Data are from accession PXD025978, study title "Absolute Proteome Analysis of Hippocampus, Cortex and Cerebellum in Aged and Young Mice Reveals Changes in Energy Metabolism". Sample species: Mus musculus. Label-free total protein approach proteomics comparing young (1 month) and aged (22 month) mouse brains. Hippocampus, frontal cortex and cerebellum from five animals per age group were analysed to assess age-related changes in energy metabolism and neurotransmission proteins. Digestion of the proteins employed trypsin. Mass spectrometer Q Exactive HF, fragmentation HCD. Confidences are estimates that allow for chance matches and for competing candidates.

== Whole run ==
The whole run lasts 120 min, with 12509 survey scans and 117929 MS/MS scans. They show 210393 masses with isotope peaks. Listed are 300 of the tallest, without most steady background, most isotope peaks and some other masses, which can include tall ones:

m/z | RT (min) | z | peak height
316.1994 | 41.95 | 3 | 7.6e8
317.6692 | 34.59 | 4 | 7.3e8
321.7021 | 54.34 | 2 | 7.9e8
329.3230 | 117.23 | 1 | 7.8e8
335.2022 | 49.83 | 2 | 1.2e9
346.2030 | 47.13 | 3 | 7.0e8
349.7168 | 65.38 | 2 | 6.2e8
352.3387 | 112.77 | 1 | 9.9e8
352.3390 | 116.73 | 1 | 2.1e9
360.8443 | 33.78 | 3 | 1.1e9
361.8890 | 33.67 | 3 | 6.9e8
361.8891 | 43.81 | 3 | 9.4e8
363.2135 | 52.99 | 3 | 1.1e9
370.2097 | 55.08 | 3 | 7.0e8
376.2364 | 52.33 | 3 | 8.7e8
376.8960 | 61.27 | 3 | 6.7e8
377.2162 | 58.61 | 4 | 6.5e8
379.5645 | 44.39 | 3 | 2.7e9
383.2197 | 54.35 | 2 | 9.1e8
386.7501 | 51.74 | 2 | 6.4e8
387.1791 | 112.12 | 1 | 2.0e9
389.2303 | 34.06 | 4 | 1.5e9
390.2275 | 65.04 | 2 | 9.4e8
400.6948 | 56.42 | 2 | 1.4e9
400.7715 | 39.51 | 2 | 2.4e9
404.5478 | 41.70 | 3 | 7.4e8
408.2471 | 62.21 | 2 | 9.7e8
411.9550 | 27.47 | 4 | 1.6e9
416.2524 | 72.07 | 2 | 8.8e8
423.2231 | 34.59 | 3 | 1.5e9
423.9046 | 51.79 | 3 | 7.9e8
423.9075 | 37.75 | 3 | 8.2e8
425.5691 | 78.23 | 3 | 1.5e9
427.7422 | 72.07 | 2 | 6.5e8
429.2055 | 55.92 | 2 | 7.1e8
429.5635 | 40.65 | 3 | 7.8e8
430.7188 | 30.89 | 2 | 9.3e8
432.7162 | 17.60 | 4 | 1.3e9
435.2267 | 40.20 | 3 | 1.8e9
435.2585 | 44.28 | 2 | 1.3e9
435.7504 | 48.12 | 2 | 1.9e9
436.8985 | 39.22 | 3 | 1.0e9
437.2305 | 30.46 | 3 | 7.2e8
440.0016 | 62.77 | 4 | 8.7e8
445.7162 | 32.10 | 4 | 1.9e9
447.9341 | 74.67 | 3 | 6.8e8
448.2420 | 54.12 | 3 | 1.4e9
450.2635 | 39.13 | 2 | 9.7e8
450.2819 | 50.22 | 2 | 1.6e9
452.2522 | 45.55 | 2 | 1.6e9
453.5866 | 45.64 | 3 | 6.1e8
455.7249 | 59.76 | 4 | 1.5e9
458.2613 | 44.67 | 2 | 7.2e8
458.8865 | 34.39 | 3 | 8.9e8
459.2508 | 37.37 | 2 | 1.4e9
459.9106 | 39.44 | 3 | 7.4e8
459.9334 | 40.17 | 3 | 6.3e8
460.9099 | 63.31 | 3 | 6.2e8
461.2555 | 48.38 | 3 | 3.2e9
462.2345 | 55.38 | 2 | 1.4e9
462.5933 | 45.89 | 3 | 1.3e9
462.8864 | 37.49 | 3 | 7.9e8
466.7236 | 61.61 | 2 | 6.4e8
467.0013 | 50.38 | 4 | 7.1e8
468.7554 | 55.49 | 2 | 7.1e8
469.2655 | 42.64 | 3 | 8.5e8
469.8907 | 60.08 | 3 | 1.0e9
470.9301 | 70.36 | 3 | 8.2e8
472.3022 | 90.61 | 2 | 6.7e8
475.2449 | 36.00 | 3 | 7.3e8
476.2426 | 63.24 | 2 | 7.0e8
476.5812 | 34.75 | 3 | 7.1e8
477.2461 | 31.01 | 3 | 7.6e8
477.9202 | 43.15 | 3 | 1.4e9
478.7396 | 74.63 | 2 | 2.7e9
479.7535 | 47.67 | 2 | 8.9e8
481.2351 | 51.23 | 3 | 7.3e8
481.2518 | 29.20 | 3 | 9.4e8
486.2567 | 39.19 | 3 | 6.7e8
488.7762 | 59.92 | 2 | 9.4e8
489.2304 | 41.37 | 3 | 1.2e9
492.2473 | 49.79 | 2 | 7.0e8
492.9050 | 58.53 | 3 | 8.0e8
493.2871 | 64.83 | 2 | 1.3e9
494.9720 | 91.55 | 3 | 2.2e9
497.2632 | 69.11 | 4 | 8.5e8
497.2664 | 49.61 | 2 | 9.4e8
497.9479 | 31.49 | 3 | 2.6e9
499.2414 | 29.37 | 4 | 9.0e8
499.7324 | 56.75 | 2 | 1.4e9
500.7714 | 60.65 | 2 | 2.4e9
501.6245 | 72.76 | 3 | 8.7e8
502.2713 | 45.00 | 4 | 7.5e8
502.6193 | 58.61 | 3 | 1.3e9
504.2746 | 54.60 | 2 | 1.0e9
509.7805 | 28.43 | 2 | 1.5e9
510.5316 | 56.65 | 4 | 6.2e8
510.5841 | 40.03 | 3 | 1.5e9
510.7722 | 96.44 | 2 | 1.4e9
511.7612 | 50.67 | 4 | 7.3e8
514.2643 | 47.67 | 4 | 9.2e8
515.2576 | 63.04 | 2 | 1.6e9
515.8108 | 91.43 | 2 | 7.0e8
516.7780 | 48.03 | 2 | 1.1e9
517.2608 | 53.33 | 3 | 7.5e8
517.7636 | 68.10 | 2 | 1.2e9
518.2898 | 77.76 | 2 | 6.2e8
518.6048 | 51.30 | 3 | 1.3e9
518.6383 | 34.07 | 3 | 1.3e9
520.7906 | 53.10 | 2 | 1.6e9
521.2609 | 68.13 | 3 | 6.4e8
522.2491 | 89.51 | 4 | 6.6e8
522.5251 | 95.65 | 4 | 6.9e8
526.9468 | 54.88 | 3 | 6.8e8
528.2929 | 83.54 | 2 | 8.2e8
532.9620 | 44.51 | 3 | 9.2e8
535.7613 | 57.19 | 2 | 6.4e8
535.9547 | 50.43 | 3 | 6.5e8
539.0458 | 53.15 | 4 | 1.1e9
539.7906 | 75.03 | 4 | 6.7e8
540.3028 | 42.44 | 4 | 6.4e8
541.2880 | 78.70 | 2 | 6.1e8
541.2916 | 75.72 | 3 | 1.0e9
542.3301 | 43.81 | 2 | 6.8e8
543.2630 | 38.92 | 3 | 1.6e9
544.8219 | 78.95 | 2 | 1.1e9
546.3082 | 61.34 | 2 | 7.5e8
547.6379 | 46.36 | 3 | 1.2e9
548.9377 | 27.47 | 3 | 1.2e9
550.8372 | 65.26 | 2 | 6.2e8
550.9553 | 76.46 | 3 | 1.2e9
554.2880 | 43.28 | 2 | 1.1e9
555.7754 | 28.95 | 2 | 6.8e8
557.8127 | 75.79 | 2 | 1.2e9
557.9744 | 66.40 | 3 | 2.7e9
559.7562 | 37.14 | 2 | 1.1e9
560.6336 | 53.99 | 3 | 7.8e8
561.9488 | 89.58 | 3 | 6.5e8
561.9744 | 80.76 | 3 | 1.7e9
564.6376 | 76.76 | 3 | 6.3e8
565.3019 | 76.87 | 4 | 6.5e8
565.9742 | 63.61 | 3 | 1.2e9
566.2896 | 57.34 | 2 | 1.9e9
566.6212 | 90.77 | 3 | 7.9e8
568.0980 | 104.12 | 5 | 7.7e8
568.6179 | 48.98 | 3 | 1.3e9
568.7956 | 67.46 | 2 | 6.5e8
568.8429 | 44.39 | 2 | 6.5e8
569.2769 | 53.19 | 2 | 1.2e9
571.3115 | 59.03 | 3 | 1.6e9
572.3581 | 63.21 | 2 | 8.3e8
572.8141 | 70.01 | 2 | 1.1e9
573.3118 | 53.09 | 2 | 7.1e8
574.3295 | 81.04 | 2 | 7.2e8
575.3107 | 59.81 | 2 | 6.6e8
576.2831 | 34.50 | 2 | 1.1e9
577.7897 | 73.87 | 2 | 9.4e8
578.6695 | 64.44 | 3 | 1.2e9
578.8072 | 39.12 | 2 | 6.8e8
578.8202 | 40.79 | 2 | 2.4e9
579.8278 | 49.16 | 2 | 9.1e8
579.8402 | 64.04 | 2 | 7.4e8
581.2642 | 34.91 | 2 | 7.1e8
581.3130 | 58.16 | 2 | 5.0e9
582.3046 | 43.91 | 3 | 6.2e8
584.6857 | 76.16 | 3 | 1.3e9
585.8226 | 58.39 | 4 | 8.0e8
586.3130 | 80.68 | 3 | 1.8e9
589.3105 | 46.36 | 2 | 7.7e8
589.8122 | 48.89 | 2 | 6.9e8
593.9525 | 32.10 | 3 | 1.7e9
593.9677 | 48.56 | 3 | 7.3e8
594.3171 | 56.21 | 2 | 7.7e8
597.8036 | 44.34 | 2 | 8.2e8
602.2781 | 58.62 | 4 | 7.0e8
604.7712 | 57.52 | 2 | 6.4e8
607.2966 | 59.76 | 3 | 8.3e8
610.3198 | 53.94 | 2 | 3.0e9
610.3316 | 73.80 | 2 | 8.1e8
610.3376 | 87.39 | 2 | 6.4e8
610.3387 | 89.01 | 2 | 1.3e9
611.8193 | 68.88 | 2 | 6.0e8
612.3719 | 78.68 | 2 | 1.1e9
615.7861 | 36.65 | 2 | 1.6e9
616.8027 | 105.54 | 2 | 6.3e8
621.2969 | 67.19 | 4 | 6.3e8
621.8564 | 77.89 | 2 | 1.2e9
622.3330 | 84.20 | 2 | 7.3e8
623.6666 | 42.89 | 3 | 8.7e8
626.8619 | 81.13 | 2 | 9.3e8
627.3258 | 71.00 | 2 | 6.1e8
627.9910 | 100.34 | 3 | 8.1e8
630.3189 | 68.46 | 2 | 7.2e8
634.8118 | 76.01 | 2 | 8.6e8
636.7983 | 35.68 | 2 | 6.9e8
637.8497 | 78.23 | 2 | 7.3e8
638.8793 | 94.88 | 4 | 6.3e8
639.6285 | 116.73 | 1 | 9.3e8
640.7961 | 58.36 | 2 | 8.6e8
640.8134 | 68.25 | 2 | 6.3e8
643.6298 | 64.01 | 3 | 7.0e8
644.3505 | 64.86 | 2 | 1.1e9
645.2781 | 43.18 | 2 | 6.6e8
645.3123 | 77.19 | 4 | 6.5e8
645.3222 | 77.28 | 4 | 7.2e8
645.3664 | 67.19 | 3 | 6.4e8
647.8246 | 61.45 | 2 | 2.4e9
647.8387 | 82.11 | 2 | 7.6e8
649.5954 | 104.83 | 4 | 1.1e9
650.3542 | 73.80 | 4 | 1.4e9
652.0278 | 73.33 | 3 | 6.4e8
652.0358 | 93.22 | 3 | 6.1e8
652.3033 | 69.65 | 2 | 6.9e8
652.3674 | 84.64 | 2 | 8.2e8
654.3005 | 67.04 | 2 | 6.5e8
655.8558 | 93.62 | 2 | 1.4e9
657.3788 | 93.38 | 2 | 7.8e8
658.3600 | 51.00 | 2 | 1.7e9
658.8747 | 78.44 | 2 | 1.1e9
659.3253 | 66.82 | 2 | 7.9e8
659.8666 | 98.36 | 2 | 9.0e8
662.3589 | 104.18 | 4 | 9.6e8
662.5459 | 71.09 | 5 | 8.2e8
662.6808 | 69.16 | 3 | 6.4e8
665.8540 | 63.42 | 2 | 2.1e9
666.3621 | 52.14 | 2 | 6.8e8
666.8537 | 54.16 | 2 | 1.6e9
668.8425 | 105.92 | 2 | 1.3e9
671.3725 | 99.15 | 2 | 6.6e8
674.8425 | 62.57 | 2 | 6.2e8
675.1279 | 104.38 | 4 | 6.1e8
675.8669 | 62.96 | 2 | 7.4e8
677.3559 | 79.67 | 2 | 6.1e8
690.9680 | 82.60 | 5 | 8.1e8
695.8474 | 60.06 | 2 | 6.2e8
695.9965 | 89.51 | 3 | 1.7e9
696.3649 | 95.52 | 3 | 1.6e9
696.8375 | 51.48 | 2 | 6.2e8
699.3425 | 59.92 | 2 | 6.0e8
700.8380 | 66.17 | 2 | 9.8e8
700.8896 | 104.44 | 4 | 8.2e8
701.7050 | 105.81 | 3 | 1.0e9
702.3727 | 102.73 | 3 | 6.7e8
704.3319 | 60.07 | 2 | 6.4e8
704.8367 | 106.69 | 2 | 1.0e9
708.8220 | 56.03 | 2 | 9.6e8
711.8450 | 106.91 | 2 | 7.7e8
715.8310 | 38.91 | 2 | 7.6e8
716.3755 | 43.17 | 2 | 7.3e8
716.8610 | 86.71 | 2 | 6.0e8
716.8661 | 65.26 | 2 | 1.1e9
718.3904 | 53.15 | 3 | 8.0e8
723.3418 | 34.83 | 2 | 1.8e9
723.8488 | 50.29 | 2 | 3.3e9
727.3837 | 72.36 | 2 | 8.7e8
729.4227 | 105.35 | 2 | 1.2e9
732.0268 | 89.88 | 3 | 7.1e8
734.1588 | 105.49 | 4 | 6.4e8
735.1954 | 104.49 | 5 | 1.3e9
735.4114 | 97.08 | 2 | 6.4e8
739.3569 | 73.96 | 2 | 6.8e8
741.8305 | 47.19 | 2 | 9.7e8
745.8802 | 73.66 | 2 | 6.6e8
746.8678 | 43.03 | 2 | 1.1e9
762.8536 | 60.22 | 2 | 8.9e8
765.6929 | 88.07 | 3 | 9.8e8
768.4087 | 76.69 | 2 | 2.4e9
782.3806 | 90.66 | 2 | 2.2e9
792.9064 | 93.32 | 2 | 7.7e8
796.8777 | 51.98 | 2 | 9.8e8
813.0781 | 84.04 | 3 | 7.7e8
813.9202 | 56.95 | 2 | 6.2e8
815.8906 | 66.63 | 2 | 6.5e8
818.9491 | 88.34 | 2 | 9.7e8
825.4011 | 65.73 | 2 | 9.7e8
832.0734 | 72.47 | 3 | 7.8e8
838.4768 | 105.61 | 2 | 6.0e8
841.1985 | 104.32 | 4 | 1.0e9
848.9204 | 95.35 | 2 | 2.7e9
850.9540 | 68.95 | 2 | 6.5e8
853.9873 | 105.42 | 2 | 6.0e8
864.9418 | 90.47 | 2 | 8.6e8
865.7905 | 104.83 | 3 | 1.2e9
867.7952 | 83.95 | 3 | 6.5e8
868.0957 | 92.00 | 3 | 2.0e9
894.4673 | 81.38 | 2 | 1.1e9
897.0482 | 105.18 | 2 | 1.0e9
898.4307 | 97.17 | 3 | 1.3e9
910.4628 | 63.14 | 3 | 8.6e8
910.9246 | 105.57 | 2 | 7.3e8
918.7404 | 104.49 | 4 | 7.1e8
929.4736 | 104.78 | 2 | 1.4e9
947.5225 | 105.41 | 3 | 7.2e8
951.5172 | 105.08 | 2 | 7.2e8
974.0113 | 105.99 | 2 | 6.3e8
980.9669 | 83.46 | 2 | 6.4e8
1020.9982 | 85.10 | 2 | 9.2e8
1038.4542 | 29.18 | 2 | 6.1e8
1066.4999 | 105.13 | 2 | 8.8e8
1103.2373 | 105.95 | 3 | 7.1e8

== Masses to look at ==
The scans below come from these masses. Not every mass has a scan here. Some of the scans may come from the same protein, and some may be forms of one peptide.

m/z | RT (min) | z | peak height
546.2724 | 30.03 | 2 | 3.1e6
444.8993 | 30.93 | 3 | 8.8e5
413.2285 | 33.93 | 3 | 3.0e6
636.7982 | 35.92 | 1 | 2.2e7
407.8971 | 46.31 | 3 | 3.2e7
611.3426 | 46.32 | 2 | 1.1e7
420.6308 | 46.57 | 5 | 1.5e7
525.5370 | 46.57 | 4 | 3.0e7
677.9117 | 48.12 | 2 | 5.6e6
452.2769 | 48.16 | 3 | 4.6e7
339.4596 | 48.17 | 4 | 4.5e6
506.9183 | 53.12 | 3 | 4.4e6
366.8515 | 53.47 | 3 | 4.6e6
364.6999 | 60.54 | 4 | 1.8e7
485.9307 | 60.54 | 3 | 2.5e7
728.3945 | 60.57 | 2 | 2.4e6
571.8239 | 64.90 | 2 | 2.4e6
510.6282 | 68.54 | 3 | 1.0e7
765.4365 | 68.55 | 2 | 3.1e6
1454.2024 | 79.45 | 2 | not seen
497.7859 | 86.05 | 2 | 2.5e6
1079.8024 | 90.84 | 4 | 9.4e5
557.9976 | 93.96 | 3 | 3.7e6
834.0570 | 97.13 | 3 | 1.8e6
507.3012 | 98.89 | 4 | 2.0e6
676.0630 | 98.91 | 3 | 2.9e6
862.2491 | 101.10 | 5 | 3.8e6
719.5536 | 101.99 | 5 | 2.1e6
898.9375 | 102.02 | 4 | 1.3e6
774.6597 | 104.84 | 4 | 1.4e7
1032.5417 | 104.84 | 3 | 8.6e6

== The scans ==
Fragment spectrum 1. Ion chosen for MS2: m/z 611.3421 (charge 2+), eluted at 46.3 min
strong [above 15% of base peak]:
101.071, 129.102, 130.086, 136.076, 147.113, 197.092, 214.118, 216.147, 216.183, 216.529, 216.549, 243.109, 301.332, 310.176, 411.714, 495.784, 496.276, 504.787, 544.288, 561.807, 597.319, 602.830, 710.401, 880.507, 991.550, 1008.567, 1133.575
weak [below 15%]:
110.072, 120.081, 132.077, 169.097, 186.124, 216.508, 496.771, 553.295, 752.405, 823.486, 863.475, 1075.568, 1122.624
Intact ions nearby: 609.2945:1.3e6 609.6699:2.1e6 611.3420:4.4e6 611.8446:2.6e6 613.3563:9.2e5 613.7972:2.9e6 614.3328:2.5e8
First choice: VNQGLIRMYK
Confidence in the match: high
Peak identities: 101.07 -> Q immonium, 129.10 -> y1-H2O, 130.09 -> y1-NH3, 136.08 -> Y immonium, 147.11 -> y1, 186.12 -> a2, 197.09 -> b2-NH3, 214.12 -> b2, 243.11 -> internal-NQ, 310.18 -> y2, 496.28 -> y8-NH3^2, 504.79 -> y8^2, 553.30 -> y9-NH3^2, 561.81 -> y9^2, 597.32 -> y4, 602.83 -> precursor-NH3^2, 710.40 -> y5, 823.49 -> y6, 863.48 -> y7-NH3, 880.51 -> y7, 1008.57 -> y8, 1075.57 -> b9

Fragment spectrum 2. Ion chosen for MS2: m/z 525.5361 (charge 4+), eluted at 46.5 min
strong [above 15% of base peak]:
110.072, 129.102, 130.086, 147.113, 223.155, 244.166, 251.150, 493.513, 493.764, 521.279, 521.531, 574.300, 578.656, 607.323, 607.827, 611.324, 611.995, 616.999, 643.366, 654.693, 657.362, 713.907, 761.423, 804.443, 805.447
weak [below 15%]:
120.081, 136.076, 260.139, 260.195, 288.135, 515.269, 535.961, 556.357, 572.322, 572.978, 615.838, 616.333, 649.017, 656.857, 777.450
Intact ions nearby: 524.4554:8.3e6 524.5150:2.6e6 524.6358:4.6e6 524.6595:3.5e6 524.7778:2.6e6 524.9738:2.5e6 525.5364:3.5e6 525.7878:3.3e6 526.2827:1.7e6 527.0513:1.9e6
First choice: HIDFSLRSPYGGGRPGRVK
Confidence in the match: fairly high
Peak identities: 110.07 -> H immonium, 120.08 -> F immonium, 129.10 -> y1-H2O, 130.09 -> y1-NH3, 136.08 -> Y immonium, 147.11 -> y1, 223.16 -> a2, 251.15 -> b2, 515.27 -> b14^3, 521.28 -> precursor-NH3^4, 521.53 -> precursor-NH3^4 M+1, 556.36 -> y5, 572.32 -> y11^2, 578.66 -> y16^3, 607.32 -> y12-NH3^2, 615.84 -> y12^2, 616.33 -> y12^2 M+1, 617.00 -> y17^3, 654.69 -> y18^3

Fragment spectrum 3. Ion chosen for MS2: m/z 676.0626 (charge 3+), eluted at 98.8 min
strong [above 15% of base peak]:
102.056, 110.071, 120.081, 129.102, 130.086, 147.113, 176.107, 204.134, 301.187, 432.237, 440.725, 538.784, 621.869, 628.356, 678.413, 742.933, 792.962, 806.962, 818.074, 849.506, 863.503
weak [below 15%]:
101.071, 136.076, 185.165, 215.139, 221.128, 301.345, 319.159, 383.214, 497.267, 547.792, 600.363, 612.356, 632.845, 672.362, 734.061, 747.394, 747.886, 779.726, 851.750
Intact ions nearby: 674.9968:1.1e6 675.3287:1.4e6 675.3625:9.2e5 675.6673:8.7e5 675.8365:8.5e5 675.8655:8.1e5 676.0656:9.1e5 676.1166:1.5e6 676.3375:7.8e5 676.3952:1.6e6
First choice: RLARDQLIYLLEQLPGK
Confidence in the match: high
Peak identities: 101.07 -> Q immonium, 102.06 -> E immonium, 129.10 -> y1-H2O, 130.09 -> y1-NH3, 136.08 -> Y immonium, 147.11 -> y1, 204.13 -> y2, 301.19 -> y3, 612.36 -> b5, 621.87 -> b10^2, 678.41 -> b11^2, 742.93 -> b12^2, 806.96 -> b13^2, 863.50 -> b14^2

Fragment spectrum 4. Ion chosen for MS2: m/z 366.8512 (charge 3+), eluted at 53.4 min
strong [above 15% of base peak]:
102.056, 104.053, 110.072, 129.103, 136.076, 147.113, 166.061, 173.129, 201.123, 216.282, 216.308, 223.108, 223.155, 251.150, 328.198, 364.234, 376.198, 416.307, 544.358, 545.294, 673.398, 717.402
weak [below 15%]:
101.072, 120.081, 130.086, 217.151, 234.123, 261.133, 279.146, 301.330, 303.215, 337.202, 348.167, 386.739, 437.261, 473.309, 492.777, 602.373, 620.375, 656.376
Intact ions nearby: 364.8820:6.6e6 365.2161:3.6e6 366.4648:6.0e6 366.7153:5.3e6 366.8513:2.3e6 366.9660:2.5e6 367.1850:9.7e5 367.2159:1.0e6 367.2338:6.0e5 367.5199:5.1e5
First choice: MSYDLWRK
Confidence in the match: fairly high
Peak identities: 104.05 -> M immonium, 129.10 -> y1-H2O, 130.09 -> y1-NH3, 136.08 -> Y immonium, 147.11 -> y1, 303.22 -> y2, 602.37 -> y4, 717.40 -> y5

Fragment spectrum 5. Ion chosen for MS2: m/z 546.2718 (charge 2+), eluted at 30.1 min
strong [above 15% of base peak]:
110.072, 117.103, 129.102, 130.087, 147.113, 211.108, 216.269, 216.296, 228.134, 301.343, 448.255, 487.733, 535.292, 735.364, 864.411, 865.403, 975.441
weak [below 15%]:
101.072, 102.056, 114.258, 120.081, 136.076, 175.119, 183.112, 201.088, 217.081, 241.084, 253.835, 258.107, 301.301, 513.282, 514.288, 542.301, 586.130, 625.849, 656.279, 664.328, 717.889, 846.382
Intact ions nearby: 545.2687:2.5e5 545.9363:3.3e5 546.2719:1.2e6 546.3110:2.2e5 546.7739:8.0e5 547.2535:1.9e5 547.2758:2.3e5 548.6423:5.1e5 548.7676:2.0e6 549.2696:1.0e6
First choice: VQEAESPGFK
Confidence in the match: high
Peak identities: 101.07 -> Q immonium, 102.06 -> E immonium, 120.08 -> F immonium, 129.10 -> y1-H2O, 130.09 -> y1-NH3, 147.11 -> y1, 201.09 -> internal-EA, 211.11 -> b2-NH3, 217.08 -> internal-ES, 228.13 -> b2, 258.11 -> internal-QE, 448.26 -> y4, 487.73 -> y9-H2O^2, 535.29 -> y5, 664.33 -> y6, 735.36 -> y7, 864.41 -> y8, 975.44 -> y9-NH3

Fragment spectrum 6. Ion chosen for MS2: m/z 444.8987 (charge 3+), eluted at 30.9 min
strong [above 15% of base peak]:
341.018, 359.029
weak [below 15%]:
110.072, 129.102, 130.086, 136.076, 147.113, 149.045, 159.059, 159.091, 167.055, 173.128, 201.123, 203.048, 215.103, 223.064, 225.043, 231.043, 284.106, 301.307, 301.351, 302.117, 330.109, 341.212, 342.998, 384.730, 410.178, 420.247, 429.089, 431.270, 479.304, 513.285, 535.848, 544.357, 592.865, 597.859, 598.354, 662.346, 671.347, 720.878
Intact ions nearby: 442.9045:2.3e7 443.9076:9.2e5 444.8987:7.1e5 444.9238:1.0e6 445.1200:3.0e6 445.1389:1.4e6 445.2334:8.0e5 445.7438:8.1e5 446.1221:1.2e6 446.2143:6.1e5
First choice: SGYWASHLAGRK
Confidence in the match: high
Peak identities: 110.07 -> H immonium, 129.10 -> y1-H2O, 130.09 -> y1-NH3, 136.08 -> Y immonium, 147.11 -> y1, 159.09 -> W immonium, 341.21 -> y6^2, 384.73 -> y7^2, 420.25 -> y8^2, 431.27 -> y4, 513.29 -> y9^2, 544.36 -> y5

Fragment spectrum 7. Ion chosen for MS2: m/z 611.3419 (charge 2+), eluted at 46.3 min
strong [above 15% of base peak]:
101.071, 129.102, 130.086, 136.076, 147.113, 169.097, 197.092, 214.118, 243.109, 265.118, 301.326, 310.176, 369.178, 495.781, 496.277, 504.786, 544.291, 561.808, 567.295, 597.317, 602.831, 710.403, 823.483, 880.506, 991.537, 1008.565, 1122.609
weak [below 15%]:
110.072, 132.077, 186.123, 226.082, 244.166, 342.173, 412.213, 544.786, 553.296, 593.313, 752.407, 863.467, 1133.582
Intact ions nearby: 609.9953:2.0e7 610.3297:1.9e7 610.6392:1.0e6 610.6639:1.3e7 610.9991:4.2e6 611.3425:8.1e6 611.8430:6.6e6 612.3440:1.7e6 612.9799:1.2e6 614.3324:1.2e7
Same precursor as scan 1 and at about the same time. The peaks in common include that scan's y2, y4, y5, y6, y7, y8, y8^2 and y9^2.
First choice: VNQGLIRMYK
Confidence in the match: high
Peak identities: 101.07 -> Q immonium, 129.10 -> y1-H2O, 130.09 -> y1-NH3, 136.08 -> Y immonium, 147.11 -> y1, 186.12 -> a2, 197.09 -> b2-NH3, 214.12 -> b2, 243.11 -> internal-NQ, 310.18 -> y2, 342.17 -> b3, 496.28 -> y8-NH3^2, 504.79 -> y8^2, 553.30 -> y9-NH3^2, 561.81 -> y9^2, 597.32 -> y4, 602.83 -> precursor-NH3^2, 710.40 -> y5, 823.48 -> y6, 880.51 -> y7, 991.54 -> y8-NH3, 1008.57 -> y8, 1122.61 -> y9

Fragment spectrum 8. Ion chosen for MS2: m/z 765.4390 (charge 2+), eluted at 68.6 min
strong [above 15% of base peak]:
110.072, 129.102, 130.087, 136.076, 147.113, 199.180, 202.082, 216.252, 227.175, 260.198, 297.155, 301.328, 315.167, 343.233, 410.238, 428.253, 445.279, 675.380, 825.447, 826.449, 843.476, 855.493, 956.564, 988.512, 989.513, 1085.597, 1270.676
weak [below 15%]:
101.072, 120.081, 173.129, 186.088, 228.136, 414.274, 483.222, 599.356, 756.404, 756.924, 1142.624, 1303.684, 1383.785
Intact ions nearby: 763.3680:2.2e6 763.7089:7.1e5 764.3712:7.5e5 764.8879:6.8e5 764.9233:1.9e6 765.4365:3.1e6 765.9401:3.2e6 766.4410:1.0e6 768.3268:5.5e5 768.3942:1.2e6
First choice: LRELYPALEGQLK
Confidence in the match: high
Peak identities: 101.07 -> Q immonium, 129.10 -> y1-H2O, 130.09 -> y1-NH3, 136.08 -> Y immonium, 147.11 -> y1, 186.09 -> internal-GQ, 260.20 -> y2, 428.25 -> y8^2, 445.28 -> y4, 675.38 -> b5, 756.92 -> precursor-NH3^2, 825.45 -> b7-H2O, 826.45 -> b7-NH3, 843.48 -> b7, 855.49 -> y8, 956.56 -> b8, 1085.60 -> b9, 1142.62 -> b10, 1270.68 -> b11, 1383.79 -> b12

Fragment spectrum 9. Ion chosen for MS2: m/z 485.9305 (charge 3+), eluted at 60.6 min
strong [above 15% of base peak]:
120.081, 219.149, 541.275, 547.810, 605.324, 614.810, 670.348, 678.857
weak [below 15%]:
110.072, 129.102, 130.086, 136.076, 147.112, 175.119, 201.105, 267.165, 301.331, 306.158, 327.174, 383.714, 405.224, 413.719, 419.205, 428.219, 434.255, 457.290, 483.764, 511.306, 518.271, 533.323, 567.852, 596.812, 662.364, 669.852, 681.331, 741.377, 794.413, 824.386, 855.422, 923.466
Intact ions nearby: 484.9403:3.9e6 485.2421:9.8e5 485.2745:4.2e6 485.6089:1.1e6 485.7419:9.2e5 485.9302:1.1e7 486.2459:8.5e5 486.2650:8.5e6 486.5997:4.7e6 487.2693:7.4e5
First choice: VFDRYLEVMRK
Confidence in the match: high
Peak identities: 120.08 -> F immonium, 129.10 -> y1-H2O, 130.09 -> y1-NH3, 136.08 -> Y immonium, 147.11 -> y1, 219.15 -> a2, 267.17 -> y4^2, 419.21 -> internal-FDR, 434.26 -> y3, 518.27 -> b4, 533.32 -> y4, 547.81 -> y8^2, 596.81 -> y9-NH3^2, 605.32 -> y9^2, 662.36 -> y5, 669.85 -> y10-H2O^2, 670.35 -> y10-NH3^2, 678.86 -> y10^2, 681.33 -> b5, 794.41 -> b6, 923.47 -> b7

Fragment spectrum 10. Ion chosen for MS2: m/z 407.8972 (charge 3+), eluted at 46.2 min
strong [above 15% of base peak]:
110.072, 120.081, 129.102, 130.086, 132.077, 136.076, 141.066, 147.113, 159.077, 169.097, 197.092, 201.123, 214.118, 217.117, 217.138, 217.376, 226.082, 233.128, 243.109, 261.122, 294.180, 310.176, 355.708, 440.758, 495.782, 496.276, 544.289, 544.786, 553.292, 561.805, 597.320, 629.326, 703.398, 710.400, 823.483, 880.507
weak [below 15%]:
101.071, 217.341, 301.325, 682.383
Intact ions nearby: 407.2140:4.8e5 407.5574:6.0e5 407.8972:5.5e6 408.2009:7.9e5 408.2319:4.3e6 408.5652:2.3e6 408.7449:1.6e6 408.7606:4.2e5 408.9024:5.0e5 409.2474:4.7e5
The same neutral mass as scan 1, at another charge and at about the same time. Shared peaks include scan 1's b2, y1, y2, y4, y5, y6, y7 and y9^2.
First choice: VNQGLIRMYK
Confidence in the match: high
Peak identities: 101.07 -> Q immonium, 129.10 -> y1-H2O, 130.09 -> y1-NH3, 136.08 -> Y immonium, 147.11 -> y1, 197.09 -> b2-NH3, 214.12 -> b2, 243.11 -> internal-NQ, 310.18 -> y2, 355.71 -> y5^2, 440.76 -> y7^2, 496.28 -> y8-NH3^2, 553.29 -> y9-NH3^2, 561.81 -> y9^2, 597.32 -> y4, 710.40 -> y5, 823.48 -> y6, 880.51 -> y7

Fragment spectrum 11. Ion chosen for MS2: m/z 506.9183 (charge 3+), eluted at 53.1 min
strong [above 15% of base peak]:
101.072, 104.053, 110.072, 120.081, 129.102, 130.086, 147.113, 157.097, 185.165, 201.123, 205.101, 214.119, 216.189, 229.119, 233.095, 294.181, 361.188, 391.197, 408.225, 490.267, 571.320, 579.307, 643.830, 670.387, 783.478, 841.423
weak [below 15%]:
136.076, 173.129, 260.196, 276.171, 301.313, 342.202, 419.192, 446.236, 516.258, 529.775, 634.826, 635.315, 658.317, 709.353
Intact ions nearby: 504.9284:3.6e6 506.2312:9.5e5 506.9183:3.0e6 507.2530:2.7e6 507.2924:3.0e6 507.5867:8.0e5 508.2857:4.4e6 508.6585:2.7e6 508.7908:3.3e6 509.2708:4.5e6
First choice: TMEVMRLPDQGNK
Confidence in the match: high
Peak identities: 101.07 -> Q immonium, 104.05 -> M immonium, 129.10 -> y1-H2O, 130.09 -> y1-NH3, 147.11 -> y1, 205.10 -> a2, 233.10 -> b2, 446.24 -> y4, 516.26 -> internal-EVMR, 529.78 -> y9^2, 579.31 -> y10^2, 634.83 -> y11-H2O^2, 635.32 -> y11-NH3^2, 643.83 -> y11^2, 658.32 -> y6, 709.35 -> y12^2
Probably mixed in: DILVLSSHK, 2+, precursor 506.30. Ions: 229.12 -> b2, 342.20 -> b3, 571.32 -> y5, 670.39 -> y6, 783.48 -> y7

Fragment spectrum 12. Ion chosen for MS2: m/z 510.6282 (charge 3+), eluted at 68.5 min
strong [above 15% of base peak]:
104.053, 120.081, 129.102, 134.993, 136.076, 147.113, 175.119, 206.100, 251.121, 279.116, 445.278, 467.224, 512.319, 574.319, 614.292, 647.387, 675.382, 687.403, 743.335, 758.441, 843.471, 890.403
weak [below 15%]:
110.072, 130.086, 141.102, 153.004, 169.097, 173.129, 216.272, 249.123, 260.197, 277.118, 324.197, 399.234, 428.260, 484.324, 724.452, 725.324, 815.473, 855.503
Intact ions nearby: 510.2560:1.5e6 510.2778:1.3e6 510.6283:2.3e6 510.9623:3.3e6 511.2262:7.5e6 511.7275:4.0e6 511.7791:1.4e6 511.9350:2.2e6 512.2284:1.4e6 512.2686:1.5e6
The same neutral mass as scan 8, in a different charge state and at about the same time. Shared peaks include that scan's b5, b7, y1, y2 and y4.
First choice: LRELYPALEGQLK
Confidence in the match: high
Peak identities: 129.10 -> y1-H2O, 130.09 -> y1-NH3, 136.08 -> Y immonium, 147.11 -> y1, 260.20 -> y2, 399.23 -> b3, 445.28 -> y4, 484.32 -> a4, 512.32 -> b4, 574.32 -> y5, 647.39 -> a5, 675.38 -> b5, 687.40 -> y6, 758.44 -> y7, 815.47 -> a7, 843.47 -> b7

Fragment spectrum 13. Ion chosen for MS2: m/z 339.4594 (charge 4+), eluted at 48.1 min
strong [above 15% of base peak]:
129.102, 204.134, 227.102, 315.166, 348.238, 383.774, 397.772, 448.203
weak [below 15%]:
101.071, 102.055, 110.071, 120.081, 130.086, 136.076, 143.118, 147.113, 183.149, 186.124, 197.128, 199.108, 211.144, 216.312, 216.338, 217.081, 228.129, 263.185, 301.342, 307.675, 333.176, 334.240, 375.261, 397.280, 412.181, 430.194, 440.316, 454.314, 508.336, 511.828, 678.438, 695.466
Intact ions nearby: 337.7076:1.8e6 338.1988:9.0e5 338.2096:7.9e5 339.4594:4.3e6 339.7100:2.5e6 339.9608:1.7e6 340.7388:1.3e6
First choice: RLVRIGVLDEGK
Confidence in the match: high
Peak identities: 102.06 -> E immonium, 129.10 -> y1-H2O, 130.09 -> y1-NH3, 147.11 -> y1, 186.12 -> y2-H2O, 204.13 -> y2, 263.19 -> b4^2, 315.17 -> y3-H2O, 333.18 -> y3, 348.24 -> b6^2, 397.77 -> b7^2, 430.19 -> y4-H2O, 448.20 -> y4, 454.31 -> b8^2, 508.34 -> b4-NH3, 511.83 -> b9^2, 678.44 -> b6-NH3, 695.47 -> b6

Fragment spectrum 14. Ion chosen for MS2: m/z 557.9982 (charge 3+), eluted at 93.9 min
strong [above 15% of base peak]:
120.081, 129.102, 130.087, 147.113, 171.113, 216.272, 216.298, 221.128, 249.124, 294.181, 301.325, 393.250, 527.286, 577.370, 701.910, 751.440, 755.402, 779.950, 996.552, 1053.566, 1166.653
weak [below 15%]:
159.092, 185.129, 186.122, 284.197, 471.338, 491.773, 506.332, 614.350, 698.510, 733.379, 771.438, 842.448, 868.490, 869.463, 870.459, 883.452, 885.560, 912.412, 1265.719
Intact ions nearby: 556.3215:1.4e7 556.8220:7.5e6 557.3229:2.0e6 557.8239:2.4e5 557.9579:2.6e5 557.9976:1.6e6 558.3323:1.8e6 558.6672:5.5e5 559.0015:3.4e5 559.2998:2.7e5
First choice: IGVLRVDDQVAIVFK
Confidence in the match: high
Peak identities: 120.08 -> F immonium, 129.10 -> y1-H2O, 130.09 -> y1-NH3, 147.11 -> y1, 171.11 -> b2, 185.13 -> internal-AI, 284.20 -> internal-VAI, 294.18 -> y2, 393.25 -> y3, 506.33 -> y4, 577.37 -> y5, 701.91 -> y12^2, 751.44 -> y13^2, 771.44 -> y14-NH3^2, 779.95 -> y14^2, 868.49 -> b8, 996.55 -> b9, 1166.65 -> b11

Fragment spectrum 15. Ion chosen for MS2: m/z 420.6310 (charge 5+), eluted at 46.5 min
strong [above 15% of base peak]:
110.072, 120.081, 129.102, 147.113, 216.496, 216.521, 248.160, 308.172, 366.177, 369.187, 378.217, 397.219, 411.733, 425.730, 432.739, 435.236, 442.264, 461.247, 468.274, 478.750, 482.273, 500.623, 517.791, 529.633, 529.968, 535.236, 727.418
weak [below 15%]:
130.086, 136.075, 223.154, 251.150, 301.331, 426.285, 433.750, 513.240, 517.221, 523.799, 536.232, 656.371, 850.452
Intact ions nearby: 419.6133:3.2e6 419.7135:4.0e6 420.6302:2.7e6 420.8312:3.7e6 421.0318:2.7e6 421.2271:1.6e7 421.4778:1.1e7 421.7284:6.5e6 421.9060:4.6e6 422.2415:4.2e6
First choice: HIDFSLRSPYGGGRPGRVK
Confidence in the match: high
Peak identities: 110.07 -> H immonium, 120.08 -> F immonium, 129.10 -> y1-H2O, 130.09 -> y1-NH3, 136.08 -> Y immonium, 147.11 -> y1, 223.15 -> a2, 251.15 -> b2, 366.18 -> b3, 433.75 -> y9-NH3^2, 435.24 -> b7^2, 442.26 -> y9^2, 478.75 -> b8^2, 500.62 -> y14^3, 513.24 -> b4, 523.80 -> y10^2, 529.63 -> y15^3, 529.97 -> y15^3 M+1

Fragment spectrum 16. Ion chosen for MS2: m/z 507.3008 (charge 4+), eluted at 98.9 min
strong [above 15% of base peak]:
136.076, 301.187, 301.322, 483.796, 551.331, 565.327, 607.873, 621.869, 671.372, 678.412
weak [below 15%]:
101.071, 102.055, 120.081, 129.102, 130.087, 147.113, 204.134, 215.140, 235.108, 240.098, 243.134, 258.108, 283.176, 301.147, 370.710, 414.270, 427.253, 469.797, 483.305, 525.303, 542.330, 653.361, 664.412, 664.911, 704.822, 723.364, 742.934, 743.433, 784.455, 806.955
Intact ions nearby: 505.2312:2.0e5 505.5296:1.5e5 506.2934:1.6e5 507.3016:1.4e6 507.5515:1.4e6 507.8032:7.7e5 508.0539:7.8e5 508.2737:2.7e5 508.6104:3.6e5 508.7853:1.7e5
The same neutral mass as scan 3, in a different charge state and at about the same time. Shared peaks include scan 3's b10^2, b11^2, b12^2, b13^2, y1, y2 and y3.
First choice: RLARDQLIYLLEQLPGK
Confidence in the match: high
Peak identities: 101.07 -> Q immonium, 102.06 -> E immonium, 129.10 -> y1-H2O, 130.09 -> y1-NH3, 136.08 -> Y immonium, 147.11 -> y1, 204.13 -> y2, 215.14 -> internal-LE-CO, 240.10 -> internal-EQ-H2O, 243.13 -> internal-LE, 258.11 -> internal-EQ, 283.18 -> y3-H2O, 301.19 -> y3, 370.71 -> b6^2, 414.27 -> y4, 427.25 -> b7^2, 483.80 -> b8^2, 525.30 -> y5-NH3, 542.33 -> y5, 565.33 -> b9^2, 621.87 -> b10^2, 653.36 -> y6-H2O, 671.37 -> y6, 678.41 -> b11^2, 742.93 -> b12^2, 743.43 -> b12^2 M+1, 784.46 -> y7, 806.96 -> b13^2

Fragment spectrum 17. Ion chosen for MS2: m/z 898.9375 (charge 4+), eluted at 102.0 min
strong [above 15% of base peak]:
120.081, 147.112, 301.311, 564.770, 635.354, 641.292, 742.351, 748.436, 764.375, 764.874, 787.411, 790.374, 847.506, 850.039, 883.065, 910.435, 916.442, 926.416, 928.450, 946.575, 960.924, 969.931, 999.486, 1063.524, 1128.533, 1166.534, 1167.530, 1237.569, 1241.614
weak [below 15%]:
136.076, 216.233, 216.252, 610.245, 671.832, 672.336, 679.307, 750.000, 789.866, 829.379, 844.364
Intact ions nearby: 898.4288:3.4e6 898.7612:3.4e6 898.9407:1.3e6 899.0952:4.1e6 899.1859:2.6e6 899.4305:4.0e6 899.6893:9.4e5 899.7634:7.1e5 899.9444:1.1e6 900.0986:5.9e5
First choice: GRSDDIYRIYSHDGTDSPPDANDVVVILNNFK
Confidence in the match: fairly high
Peak identities: 120.08 -> F immonium, 136.08 -> Y immonium, 147.11 -> y1, 610.25 -> internal-PPDAND, 635.35 -> y5, 679.31 -> b18^3, 748.44 -> y6, 750.00 -> b20^3, 789.87 -> b13^2, 790.37 -> b13^2 M+1, 847.51 -> y7, 850.04 -> b23^3, 883.07 -> b24^3, 926.42 -> b16^2, 946.58 -> y8, 960.92 -> b17-H2O^2, 969.93 -> b17^2, 999.49 -> y19-NH3^2
Probably mixed in: AYHEQLSVAEITNACFEPANQMVK, 3+, precursor 898.43. Ions: 742.35 -> b6, 787.41 -> y7, 829.38 -> b7, 928.45 -> b8, 1063.52 -> y9, 1128.53 -> b10, 1166.53 -> y10, 1237.57 -> y11, 1241.61 -> b11

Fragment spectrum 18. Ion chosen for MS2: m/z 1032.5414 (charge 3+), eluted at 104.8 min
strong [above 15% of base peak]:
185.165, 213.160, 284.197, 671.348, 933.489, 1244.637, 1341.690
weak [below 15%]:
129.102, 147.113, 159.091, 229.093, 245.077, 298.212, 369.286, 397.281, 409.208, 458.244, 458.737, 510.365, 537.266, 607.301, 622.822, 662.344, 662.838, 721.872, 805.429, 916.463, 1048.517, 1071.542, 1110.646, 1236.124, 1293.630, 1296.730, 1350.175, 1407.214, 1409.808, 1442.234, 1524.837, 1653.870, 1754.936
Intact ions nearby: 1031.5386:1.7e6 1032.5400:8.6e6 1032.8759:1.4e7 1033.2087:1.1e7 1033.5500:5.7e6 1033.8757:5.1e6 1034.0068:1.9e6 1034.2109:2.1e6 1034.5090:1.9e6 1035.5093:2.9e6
First choice: LVALLDTLDRWIDETPPVDQPSRFGNK
Confidence in the match: high
Peak identities: 129.10 -> y1-H2O, 147.11 -> y1, 159.09 -> W immonium, 185.17 -> a2, 213.16 -> b2, 245.08 -> internal-DE, 284.20 -> b3, 298.21 -> internal-ALL, 369.29 -> a4, 397.28 -> b4, 409.21 -> internal-PPVD, 458.24 -> y8-H2O^2, 458.74 -> y8-NH3^2, 510.37 -> b5, 537.27 -> internal-PPVDQ, 622.82 -> y11^2, 662.34 -> y12-H2O^2, 662.84 -> y12-NH3^2, 671.35 -> y12^2, 721.87 -> y13^2, 805.43 -> y7, 916.46 -> y8-NH3, 933.49 -> y8, 1048.52 -> y9, 1071.54 -> y18^2, 1110.65 -> b10, 1236.12 -> y21^2, 1244.64 -> y11, 1293.63 -> y22^2, 1296.73 -> b11, 1341.69 -> y12, 1350.18 -> y23^2, 1409.81 -> b12, 1442.23 -> y25^2, 1524.84 -> b13, 1653.87 -> b14, 1754.94 -> b15

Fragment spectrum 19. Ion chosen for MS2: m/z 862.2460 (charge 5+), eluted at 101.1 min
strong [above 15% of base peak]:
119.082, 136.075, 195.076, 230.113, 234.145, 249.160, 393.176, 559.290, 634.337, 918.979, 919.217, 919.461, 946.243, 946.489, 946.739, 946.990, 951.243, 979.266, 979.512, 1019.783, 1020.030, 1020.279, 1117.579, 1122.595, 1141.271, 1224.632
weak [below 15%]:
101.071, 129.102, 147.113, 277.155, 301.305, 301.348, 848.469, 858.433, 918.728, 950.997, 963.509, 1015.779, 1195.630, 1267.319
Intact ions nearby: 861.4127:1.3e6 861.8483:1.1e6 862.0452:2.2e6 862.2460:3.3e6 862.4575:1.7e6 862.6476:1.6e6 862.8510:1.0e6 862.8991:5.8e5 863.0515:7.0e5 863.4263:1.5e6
First choice: TQYLQSYGPEHLLTFSN(+0.98)LRRAGLLTEQAPGDTLTAVESK at M+1
Confidence in the match: low
Could also be: TQYLQSYGPEHLLTFSNLRRAGLLTEQ(+0.98)APGDTLTAVESK at M+1, very low; TQYLQ(+0.98)SYGPEHLLTFSNLRRAGLLTEQAPGDTLTAVESK at M+1, very low; TQYLQSYGPEHLLTFSNLRRAGLLTEQAPGDTLTAVESK at M+2, very low
Peak identities (best match): 101.07 -> Q immonium, 129.10 -> y1-H2O, 136.08 -> Y immonium, 147.11 -> y1, 230.11 -> b2, 234.15 -> y2, 249.16 -> internal-YL-CO, 277.16 -> internal-YL, 393.18 -> b3, 559.29 -> y11^2, 634.34 -> y6, 848.47 -> y8, 858.43 -> precursor-H2O^5, 951.00 -> y19^2, 963.51 -> y9, 1020.03 -> y20-H2O^2, 1117.58 -> y11, 1122.60 -> y31^3

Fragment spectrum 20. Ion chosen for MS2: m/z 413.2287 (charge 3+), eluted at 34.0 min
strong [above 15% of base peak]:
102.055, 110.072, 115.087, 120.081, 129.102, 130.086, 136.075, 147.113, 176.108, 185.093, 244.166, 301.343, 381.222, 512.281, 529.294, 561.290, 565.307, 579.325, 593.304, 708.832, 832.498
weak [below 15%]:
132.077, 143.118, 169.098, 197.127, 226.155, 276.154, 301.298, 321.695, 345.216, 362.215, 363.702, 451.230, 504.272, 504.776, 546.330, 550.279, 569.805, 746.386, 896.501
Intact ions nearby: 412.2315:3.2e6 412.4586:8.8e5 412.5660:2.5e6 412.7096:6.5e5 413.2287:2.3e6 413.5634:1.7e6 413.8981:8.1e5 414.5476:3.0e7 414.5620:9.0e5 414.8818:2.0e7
Against scan 10, the neutral mass is about 15.99 Da heavier. Recurring here: scan 10's y1. Shifted by that mass, divided by the ion's charge: scan 10's y5^2 to 363.70, y7 to 896.50, y9^2 to 569.81.
First choice: VNQGLIRM(+15.99)YK
Confidence in the match: fairly high
Peak identities: 129.10 -> y1-H2O, 130.09 -> y1-NH3, 136.08 -> Y immonium, 147.11 -> y1, 363.70 -> y5^2, 504.27 -> y8-NH3^2, 504.78 -> y8-NH3^2 M+1, 512.28 -> b5, 561.29 -> y9-NH3^2, 569.81 -> y9^2, 832.50 -> y7-CH4SO, 896.50 -> y7

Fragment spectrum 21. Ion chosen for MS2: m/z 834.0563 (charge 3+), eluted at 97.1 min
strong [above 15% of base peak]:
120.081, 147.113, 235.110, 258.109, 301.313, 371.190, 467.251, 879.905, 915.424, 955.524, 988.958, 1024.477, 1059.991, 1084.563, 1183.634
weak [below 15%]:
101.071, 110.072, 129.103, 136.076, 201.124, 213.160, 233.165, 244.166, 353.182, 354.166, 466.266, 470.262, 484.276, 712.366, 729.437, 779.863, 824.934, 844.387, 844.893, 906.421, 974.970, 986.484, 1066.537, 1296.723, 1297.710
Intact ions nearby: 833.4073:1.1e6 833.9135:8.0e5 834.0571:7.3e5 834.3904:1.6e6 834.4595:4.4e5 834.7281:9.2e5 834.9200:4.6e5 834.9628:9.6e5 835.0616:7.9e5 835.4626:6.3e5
First choice: EAVGNSTRIDYGTGHEAAFAAFLC
Confidence in the match: fairly high
Peak identities: 110.07 -> H immonium, 120.08 -> F immonium, 136.08 -> Y immonium, 235.11 -> y2, 779.86 -> b15^2, 844.39 -> b16^2, 844.89 -> b16^2 M+1, 879.91 -> b17^2, 906.42 -> b18-H2O^2, 915.42 -> b18^2, 988.96 -> b19^2, 1024.48 -> b20^2, 1059.99 -> b21^2

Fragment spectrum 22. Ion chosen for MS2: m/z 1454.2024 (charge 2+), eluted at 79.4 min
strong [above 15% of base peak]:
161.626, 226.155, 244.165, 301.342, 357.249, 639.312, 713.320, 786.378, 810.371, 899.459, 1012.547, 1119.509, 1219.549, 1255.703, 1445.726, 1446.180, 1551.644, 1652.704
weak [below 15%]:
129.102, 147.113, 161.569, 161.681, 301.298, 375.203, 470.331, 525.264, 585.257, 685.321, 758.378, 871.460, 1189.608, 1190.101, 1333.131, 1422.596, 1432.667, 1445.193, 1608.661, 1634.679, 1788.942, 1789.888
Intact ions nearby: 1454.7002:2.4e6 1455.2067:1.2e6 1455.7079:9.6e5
First choice: (+42.01)-AEGERQPPPDSSEETPPTTQNFIIPK
Confidence in the match: fairly high
Peak identities: 129.10 -> y1-H2O, 147.11 -> y1, 226.16 -> y2-H2O, 244.17 -> y2, 357.25 -> y3, 375.20 -> internal-NFI, 470.33 -> y4, 525.26 -> internal-PPTTQ, 585.26 -> b5, 639.31 -> internal-PPTTQN, 685.32 -> a6, 713.32 -> b6, 810.37 -> b7, 1119.51 -> b10, 1219.55 -> b22^2, 1255.70 -> y11, 1422.60 -> b13, 1445.19 -> precursor-H2O^2, 1551.64 -> b14, 1634.68 -> b15-H2O, 1652.70 -> b15

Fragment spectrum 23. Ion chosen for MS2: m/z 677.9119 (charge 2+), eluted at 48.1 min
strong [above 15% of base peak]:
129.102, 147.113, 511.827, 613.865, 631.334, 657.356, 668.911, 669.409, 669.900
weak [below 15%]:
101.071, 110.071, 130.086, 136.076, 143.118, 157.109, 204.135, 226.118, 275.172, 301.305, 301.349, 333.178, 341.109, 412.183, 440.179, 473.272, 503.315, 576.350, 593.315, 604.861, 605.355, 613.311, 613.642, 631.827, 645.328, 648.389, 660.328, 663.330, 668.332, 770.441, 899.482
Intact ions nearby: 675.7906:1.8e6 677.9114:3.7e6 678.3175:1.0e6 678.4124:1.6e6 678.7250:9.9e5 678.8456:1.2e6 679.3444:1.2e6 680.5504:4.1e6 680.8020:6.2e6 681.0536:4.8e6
Same neutral mass as scan 13, in a different charge state and at about the same time. The peaks in common include scan 13's b9^2, y1, y2 and y3.
First choice: RLVRIGVLDEGK
Confidence in the match: fairly high
Peak identities: 129.10 -> y1-H2O, 130.09 -> y1-NH3, 147.11 -> y1, 204.14 -> y2, 333.18 -> y3, 503.32 -> b9-NH3^2, 511.83 -> b9^2, 576.35 -> b10^2, 604.86 -> b11^2, 668.91 -> precursor-H2O^2

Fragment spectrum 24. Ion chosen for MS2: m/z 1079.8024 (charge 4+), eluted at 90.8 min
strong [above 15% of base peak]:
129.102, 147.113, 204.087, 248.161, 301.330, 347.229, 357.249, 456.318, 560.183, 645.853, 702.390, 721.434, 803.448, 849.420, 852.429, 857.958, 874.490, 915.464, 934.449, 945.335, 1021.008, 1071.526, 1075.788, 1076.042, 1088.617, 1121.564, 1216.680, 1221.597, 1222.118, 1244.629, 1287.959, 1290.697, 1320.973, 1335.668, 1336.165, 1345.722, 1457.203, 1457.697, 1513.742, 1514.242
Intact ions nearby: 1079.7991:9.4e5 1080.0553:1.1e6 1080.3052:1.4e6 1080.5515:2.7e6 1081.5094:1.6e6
First choice: IAAGDRLRGQYQGLSQDPNSLSNLDQDLPNNMIHQVPIK
Confidence in the match: fairly high
Peak identities: 129.10 -> y1-H2O, 147.11 -> y1, 357.25 -> y3, 456.32 -> y4, 645.85 -> y11^2, 702.39 -> y12^2, 721.43 -> y6, 852.43 -> b24^3, 857.96 -> b16^2, 915.46 -> b17^2, 1021.01 -> b19^2, 1221.60 -> b23^2, 1290.70 -> y11, 1335.67 -> b25^2, 1336.17 -> b25^2 M+1, 1457.20 -> b27^2, 1457.70 -> b27^2 M+1, 1513.74 -> b28^2, 1514.24 -> b28^2 M+1

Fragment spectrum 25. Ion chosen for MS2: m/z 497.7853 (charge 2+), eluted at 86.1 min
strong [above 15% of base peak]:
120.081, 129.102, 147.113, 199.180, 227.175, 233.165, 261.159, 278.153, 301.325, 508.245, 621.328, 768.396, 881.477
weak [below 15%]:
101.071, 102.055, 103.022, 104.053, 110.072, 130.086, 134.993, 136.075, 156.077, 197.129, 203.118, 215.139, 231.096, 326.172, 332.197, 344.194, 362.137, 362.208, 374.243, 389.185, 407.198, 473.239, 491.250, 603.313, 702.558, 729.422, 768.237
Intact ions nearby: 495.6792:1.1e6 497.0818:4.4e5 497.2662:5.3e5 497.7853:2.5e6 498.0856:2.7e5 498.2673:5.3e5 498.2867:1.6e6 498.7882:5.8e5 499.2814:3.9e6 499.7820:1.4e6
First choice: ILFITEMK
Confidence in the match: high
Peak identities: 102.06 -> E immonium, 104.05 -> M immonium, 120.08 -> F immonium, 129.10 -> y1-H2O, 130.09 -> y1-NH3, 147.11 -> y1, 197.13 -> internal-IT-H2O, 199.18 -> a2, 215.14 -> internal-IT, 227.18 -> b2, 231.10 -> internal-TE, 233.17 -> internal-LF-CO, 261.16 -> internal-LF, 278.15 -> y2, 344.19 -> internal-FIT-H2O, 362.14 -> internal-TEM, 362.21 -> internal-FIT, 374.24 -> b3, 389.19 -> y3-H2O, 407.20 -> y3, 491.25 -> internal-FITE, 508.25 -> y4, 603.31 -> y5-H2O, 621.33 -> y5, 768.40 -> y6, 881.48 -> y7

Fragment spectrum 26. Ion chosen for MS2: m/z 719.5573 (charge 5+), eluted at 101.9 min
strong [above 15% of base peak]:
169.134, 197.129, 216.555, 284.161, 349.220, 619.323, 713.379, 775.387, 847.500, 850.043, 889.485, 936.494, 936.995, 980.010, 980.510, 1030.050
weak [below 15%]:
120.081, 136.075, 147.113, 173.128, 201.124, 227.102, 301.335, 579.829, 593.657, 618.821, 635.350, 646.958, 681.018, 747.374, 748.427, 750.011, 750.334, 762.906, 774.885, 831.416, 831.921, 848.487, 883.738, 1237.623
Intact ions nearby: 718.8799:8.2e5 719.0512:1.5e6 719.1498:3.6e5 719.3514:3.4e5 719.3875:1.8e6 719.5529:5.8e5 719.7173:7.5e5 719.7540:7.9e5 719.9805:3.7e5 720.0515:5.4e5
First choice: GRSDDIYRIYSHDGTDSPPDANDVVVILNNFK at M+1
Confidence in the match: low
Peak identities: 120.08 -> F immonium, 136.08 -> Y immonium, 147.11 -> y1, 635.35 -> y5, 646.96 -> b17^3, 748.43 -> y6, 750.01 -> b20^3, 847.50 -> y7, 850.04 -> b23^3

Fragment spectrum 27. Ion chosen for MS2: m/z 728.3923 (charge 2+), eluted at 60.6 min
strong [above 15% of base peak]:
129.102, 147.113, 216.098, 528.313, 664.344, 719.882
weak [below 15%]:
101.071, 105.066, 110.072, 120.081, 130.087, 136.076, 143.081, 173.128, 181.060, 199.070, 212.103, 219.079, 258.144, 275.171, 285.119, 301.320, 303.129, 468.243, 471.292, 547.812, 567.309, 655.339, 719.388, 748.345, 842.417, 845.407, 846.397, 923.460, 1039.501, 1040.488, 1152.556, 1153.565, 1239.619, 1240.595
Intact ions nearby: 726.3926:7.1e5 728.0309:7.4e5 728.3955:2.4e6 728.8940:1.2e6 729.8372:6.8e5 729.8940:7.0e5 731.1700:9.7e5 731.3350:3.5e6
Same neutral mass as scan 9, at another charge and at about the same time. Shared peaks include scan 9's b7, y1 and y8^2.
First choice: VFDRYLEVMRK
Confidence in the match: fairly high
Peak identities: 120.08 -> F immonium, 129.10 -> y1-H2O, 130.09 -> y1-NH3, 136.08 -> Y immonium, 147.11 -> y1, 547.81 -> y8^2, 655.34 -> b10^2, 719.39 -> precursor-H2O^2, 719.88 -> precursor-NH3^2, 923.46 -> b7, 1153.57 -> b9
Probably mixed in: SQSIDEIDVGTYK, 2+, precursor 727.85. Ions: 216.10 -> b2, 303.13 -> b3, 468.24 -> y4, 567.31 -> y5, 1039.50 -> y9

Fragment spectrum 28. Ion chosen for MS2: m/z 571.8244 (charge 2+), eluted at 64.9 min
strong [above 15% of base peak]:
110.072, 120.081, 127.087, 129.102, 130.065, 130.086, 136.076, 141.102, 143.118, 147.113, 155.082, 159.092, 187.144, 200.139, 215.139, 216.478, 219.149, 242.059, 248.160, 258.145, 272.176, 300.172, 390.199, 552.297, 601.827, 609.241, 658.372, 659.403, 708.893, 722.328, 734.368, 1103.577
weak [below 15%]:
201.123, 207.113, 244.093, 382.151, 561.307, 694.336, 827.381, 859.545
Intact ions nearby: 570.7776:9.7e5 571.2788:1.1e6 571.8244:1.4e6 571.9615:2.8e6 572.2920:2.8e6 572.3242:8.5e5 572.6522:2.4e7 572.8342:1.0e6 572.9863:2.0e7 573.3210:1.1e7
First choice: GPETVLQSAIK
Confidence in the match: medium
Could also be: SLARERPWK, very low
Peak identities (best match): 127.09 -> a2, 129.10 -> y1-H2O, 130.09 -> y1-NH3, 147.11 -> y1, 155.08 -> b2, 659.40 -> y6

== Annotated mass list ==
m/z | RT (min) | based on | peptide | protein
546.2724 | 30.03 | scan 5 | VQEAESPGFK | Slc20a2
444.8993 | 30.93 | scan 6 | SGYWASHLAGRK | Uggt1
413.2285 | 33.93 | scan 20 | VNQGLIRM(+15.99)YK | Ptpa
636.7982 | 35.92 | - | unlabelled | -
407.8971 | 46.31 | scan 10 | VNQGLIRMYK | Ptpa
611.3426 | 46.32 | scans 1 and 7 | VNQGLIRMYK | Ptpa
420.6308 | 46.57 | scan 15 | HIDFSLRSPYGGGRPGRVK | Rps9
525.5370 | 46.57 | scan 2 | HIDFSLRSPYGGGRPGRVK | Rps9
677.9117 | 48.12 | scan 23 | RLVRIGVLDEGK | Rps9
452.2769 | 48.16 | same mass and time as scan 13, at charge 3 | RLVRIGVLDEGK | Rps9
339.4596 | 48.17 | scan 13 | RLVRIGVLDEGK | Rps9
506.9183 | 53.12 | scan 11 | TMEVMRLPDQGNK | Mrpl48
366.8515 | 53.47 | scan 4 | MSYDLWRK | Vps33b
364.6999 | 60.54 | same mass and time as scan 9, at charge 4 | VFDRYLEVMRK | Ptpa
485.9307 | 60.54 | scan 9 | VFDRYLEVMRK | Ptpa
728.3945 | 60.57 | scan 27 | VFDRYLEVMRK | Ptpa
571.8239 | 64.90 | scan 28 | GPETVLQSAIK (uncertain) | Usp25, if the peptide is right
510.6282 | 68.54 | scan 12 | LRELYPALEGQLK | Uggt1
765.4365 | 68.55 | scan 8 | LRELYPALEGQLK | Uggt1
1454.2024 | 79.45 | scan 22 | (+42.01)-AEGERQPPPDSSEETPPTTQNFIIPK | Ptpa
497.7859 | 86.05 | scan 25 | ILFITEMK | Ptpa
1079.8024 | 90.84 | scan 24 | IAAGDRLRGQYQGLSQDPNSLSNLDQDLPNNMIHQVPIK | Uggt1
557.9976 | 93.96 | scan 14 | IGVLRVDDQVAIVFK | Ptpa
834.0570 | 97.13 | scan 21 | EAVGNSTRIDYGTGHEAAFAAFLC | Ptpa
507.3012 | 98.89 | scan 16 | RLARDQLIYLLEQLPGK | Vps33b
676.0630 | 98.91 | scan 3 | RLARDQLIYLLEQLPGK | Vps33b
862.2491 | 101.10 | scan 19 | TQYLQSYGPEHLLTFSN(+0.98)LRRAGLLTEQAPGDTLTAVESK at M+1 (uncertain) | Vps33b
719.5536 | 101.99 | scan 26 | GRSDDIYRIYSHDGTDSPPDANDVVVILNNFK at M+1 (uncertain) | Uggt1, if the peptide is right
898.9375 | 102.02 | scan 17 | GRSDDIYRIYSHDGTDSPPDANDVVVILNNFK | Uggt1
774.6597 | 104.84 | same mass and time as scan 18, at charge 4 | LVALLDTLDRWIDETPPVDQPSRFGNK | Ptpa
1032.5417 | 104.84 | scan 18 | LVALLDTLDRWIDETPPVDQPSRFGNK | Ptpa

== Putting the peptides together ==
- Scans 1, 7, 9, 10, 14, 18, 20, 21, 22, 25 and 27: 7 peptides of Serine/threonine-protein phosphatase 2A activator (Ptpa, P58389). These scans cover residues 2-27, 77-103, 141-164, 169-194, 257-264 and 287-296 of its 323 residues.
- Scans 2, 13, 15 and 23: 2 peptides of Small ribosomal subunit protein uS4 (Rps9, Q6ZWN5). These scans cover residues 80-91 and 156-174 of its 194 residues.
- Scans 3, 4, 16 and 19: 3 peptides of Vacuolar protein sorting-associated protein 33B (Vps33b, P59016). These scans cover residues 20-36, 202-209 and 420-458 of its 617 residues.
- Scans 6, 8, 12, 17 and 24: 4 peptides of UDP-glucose:glycoprotein glucosyltransferase 1 (Uggt1, Q6P5E4). These scans cover residues 290-302, 1170-1201, 1400-1411 and 1428-1466 of its 1551 residues. Scan 26 may belong here too.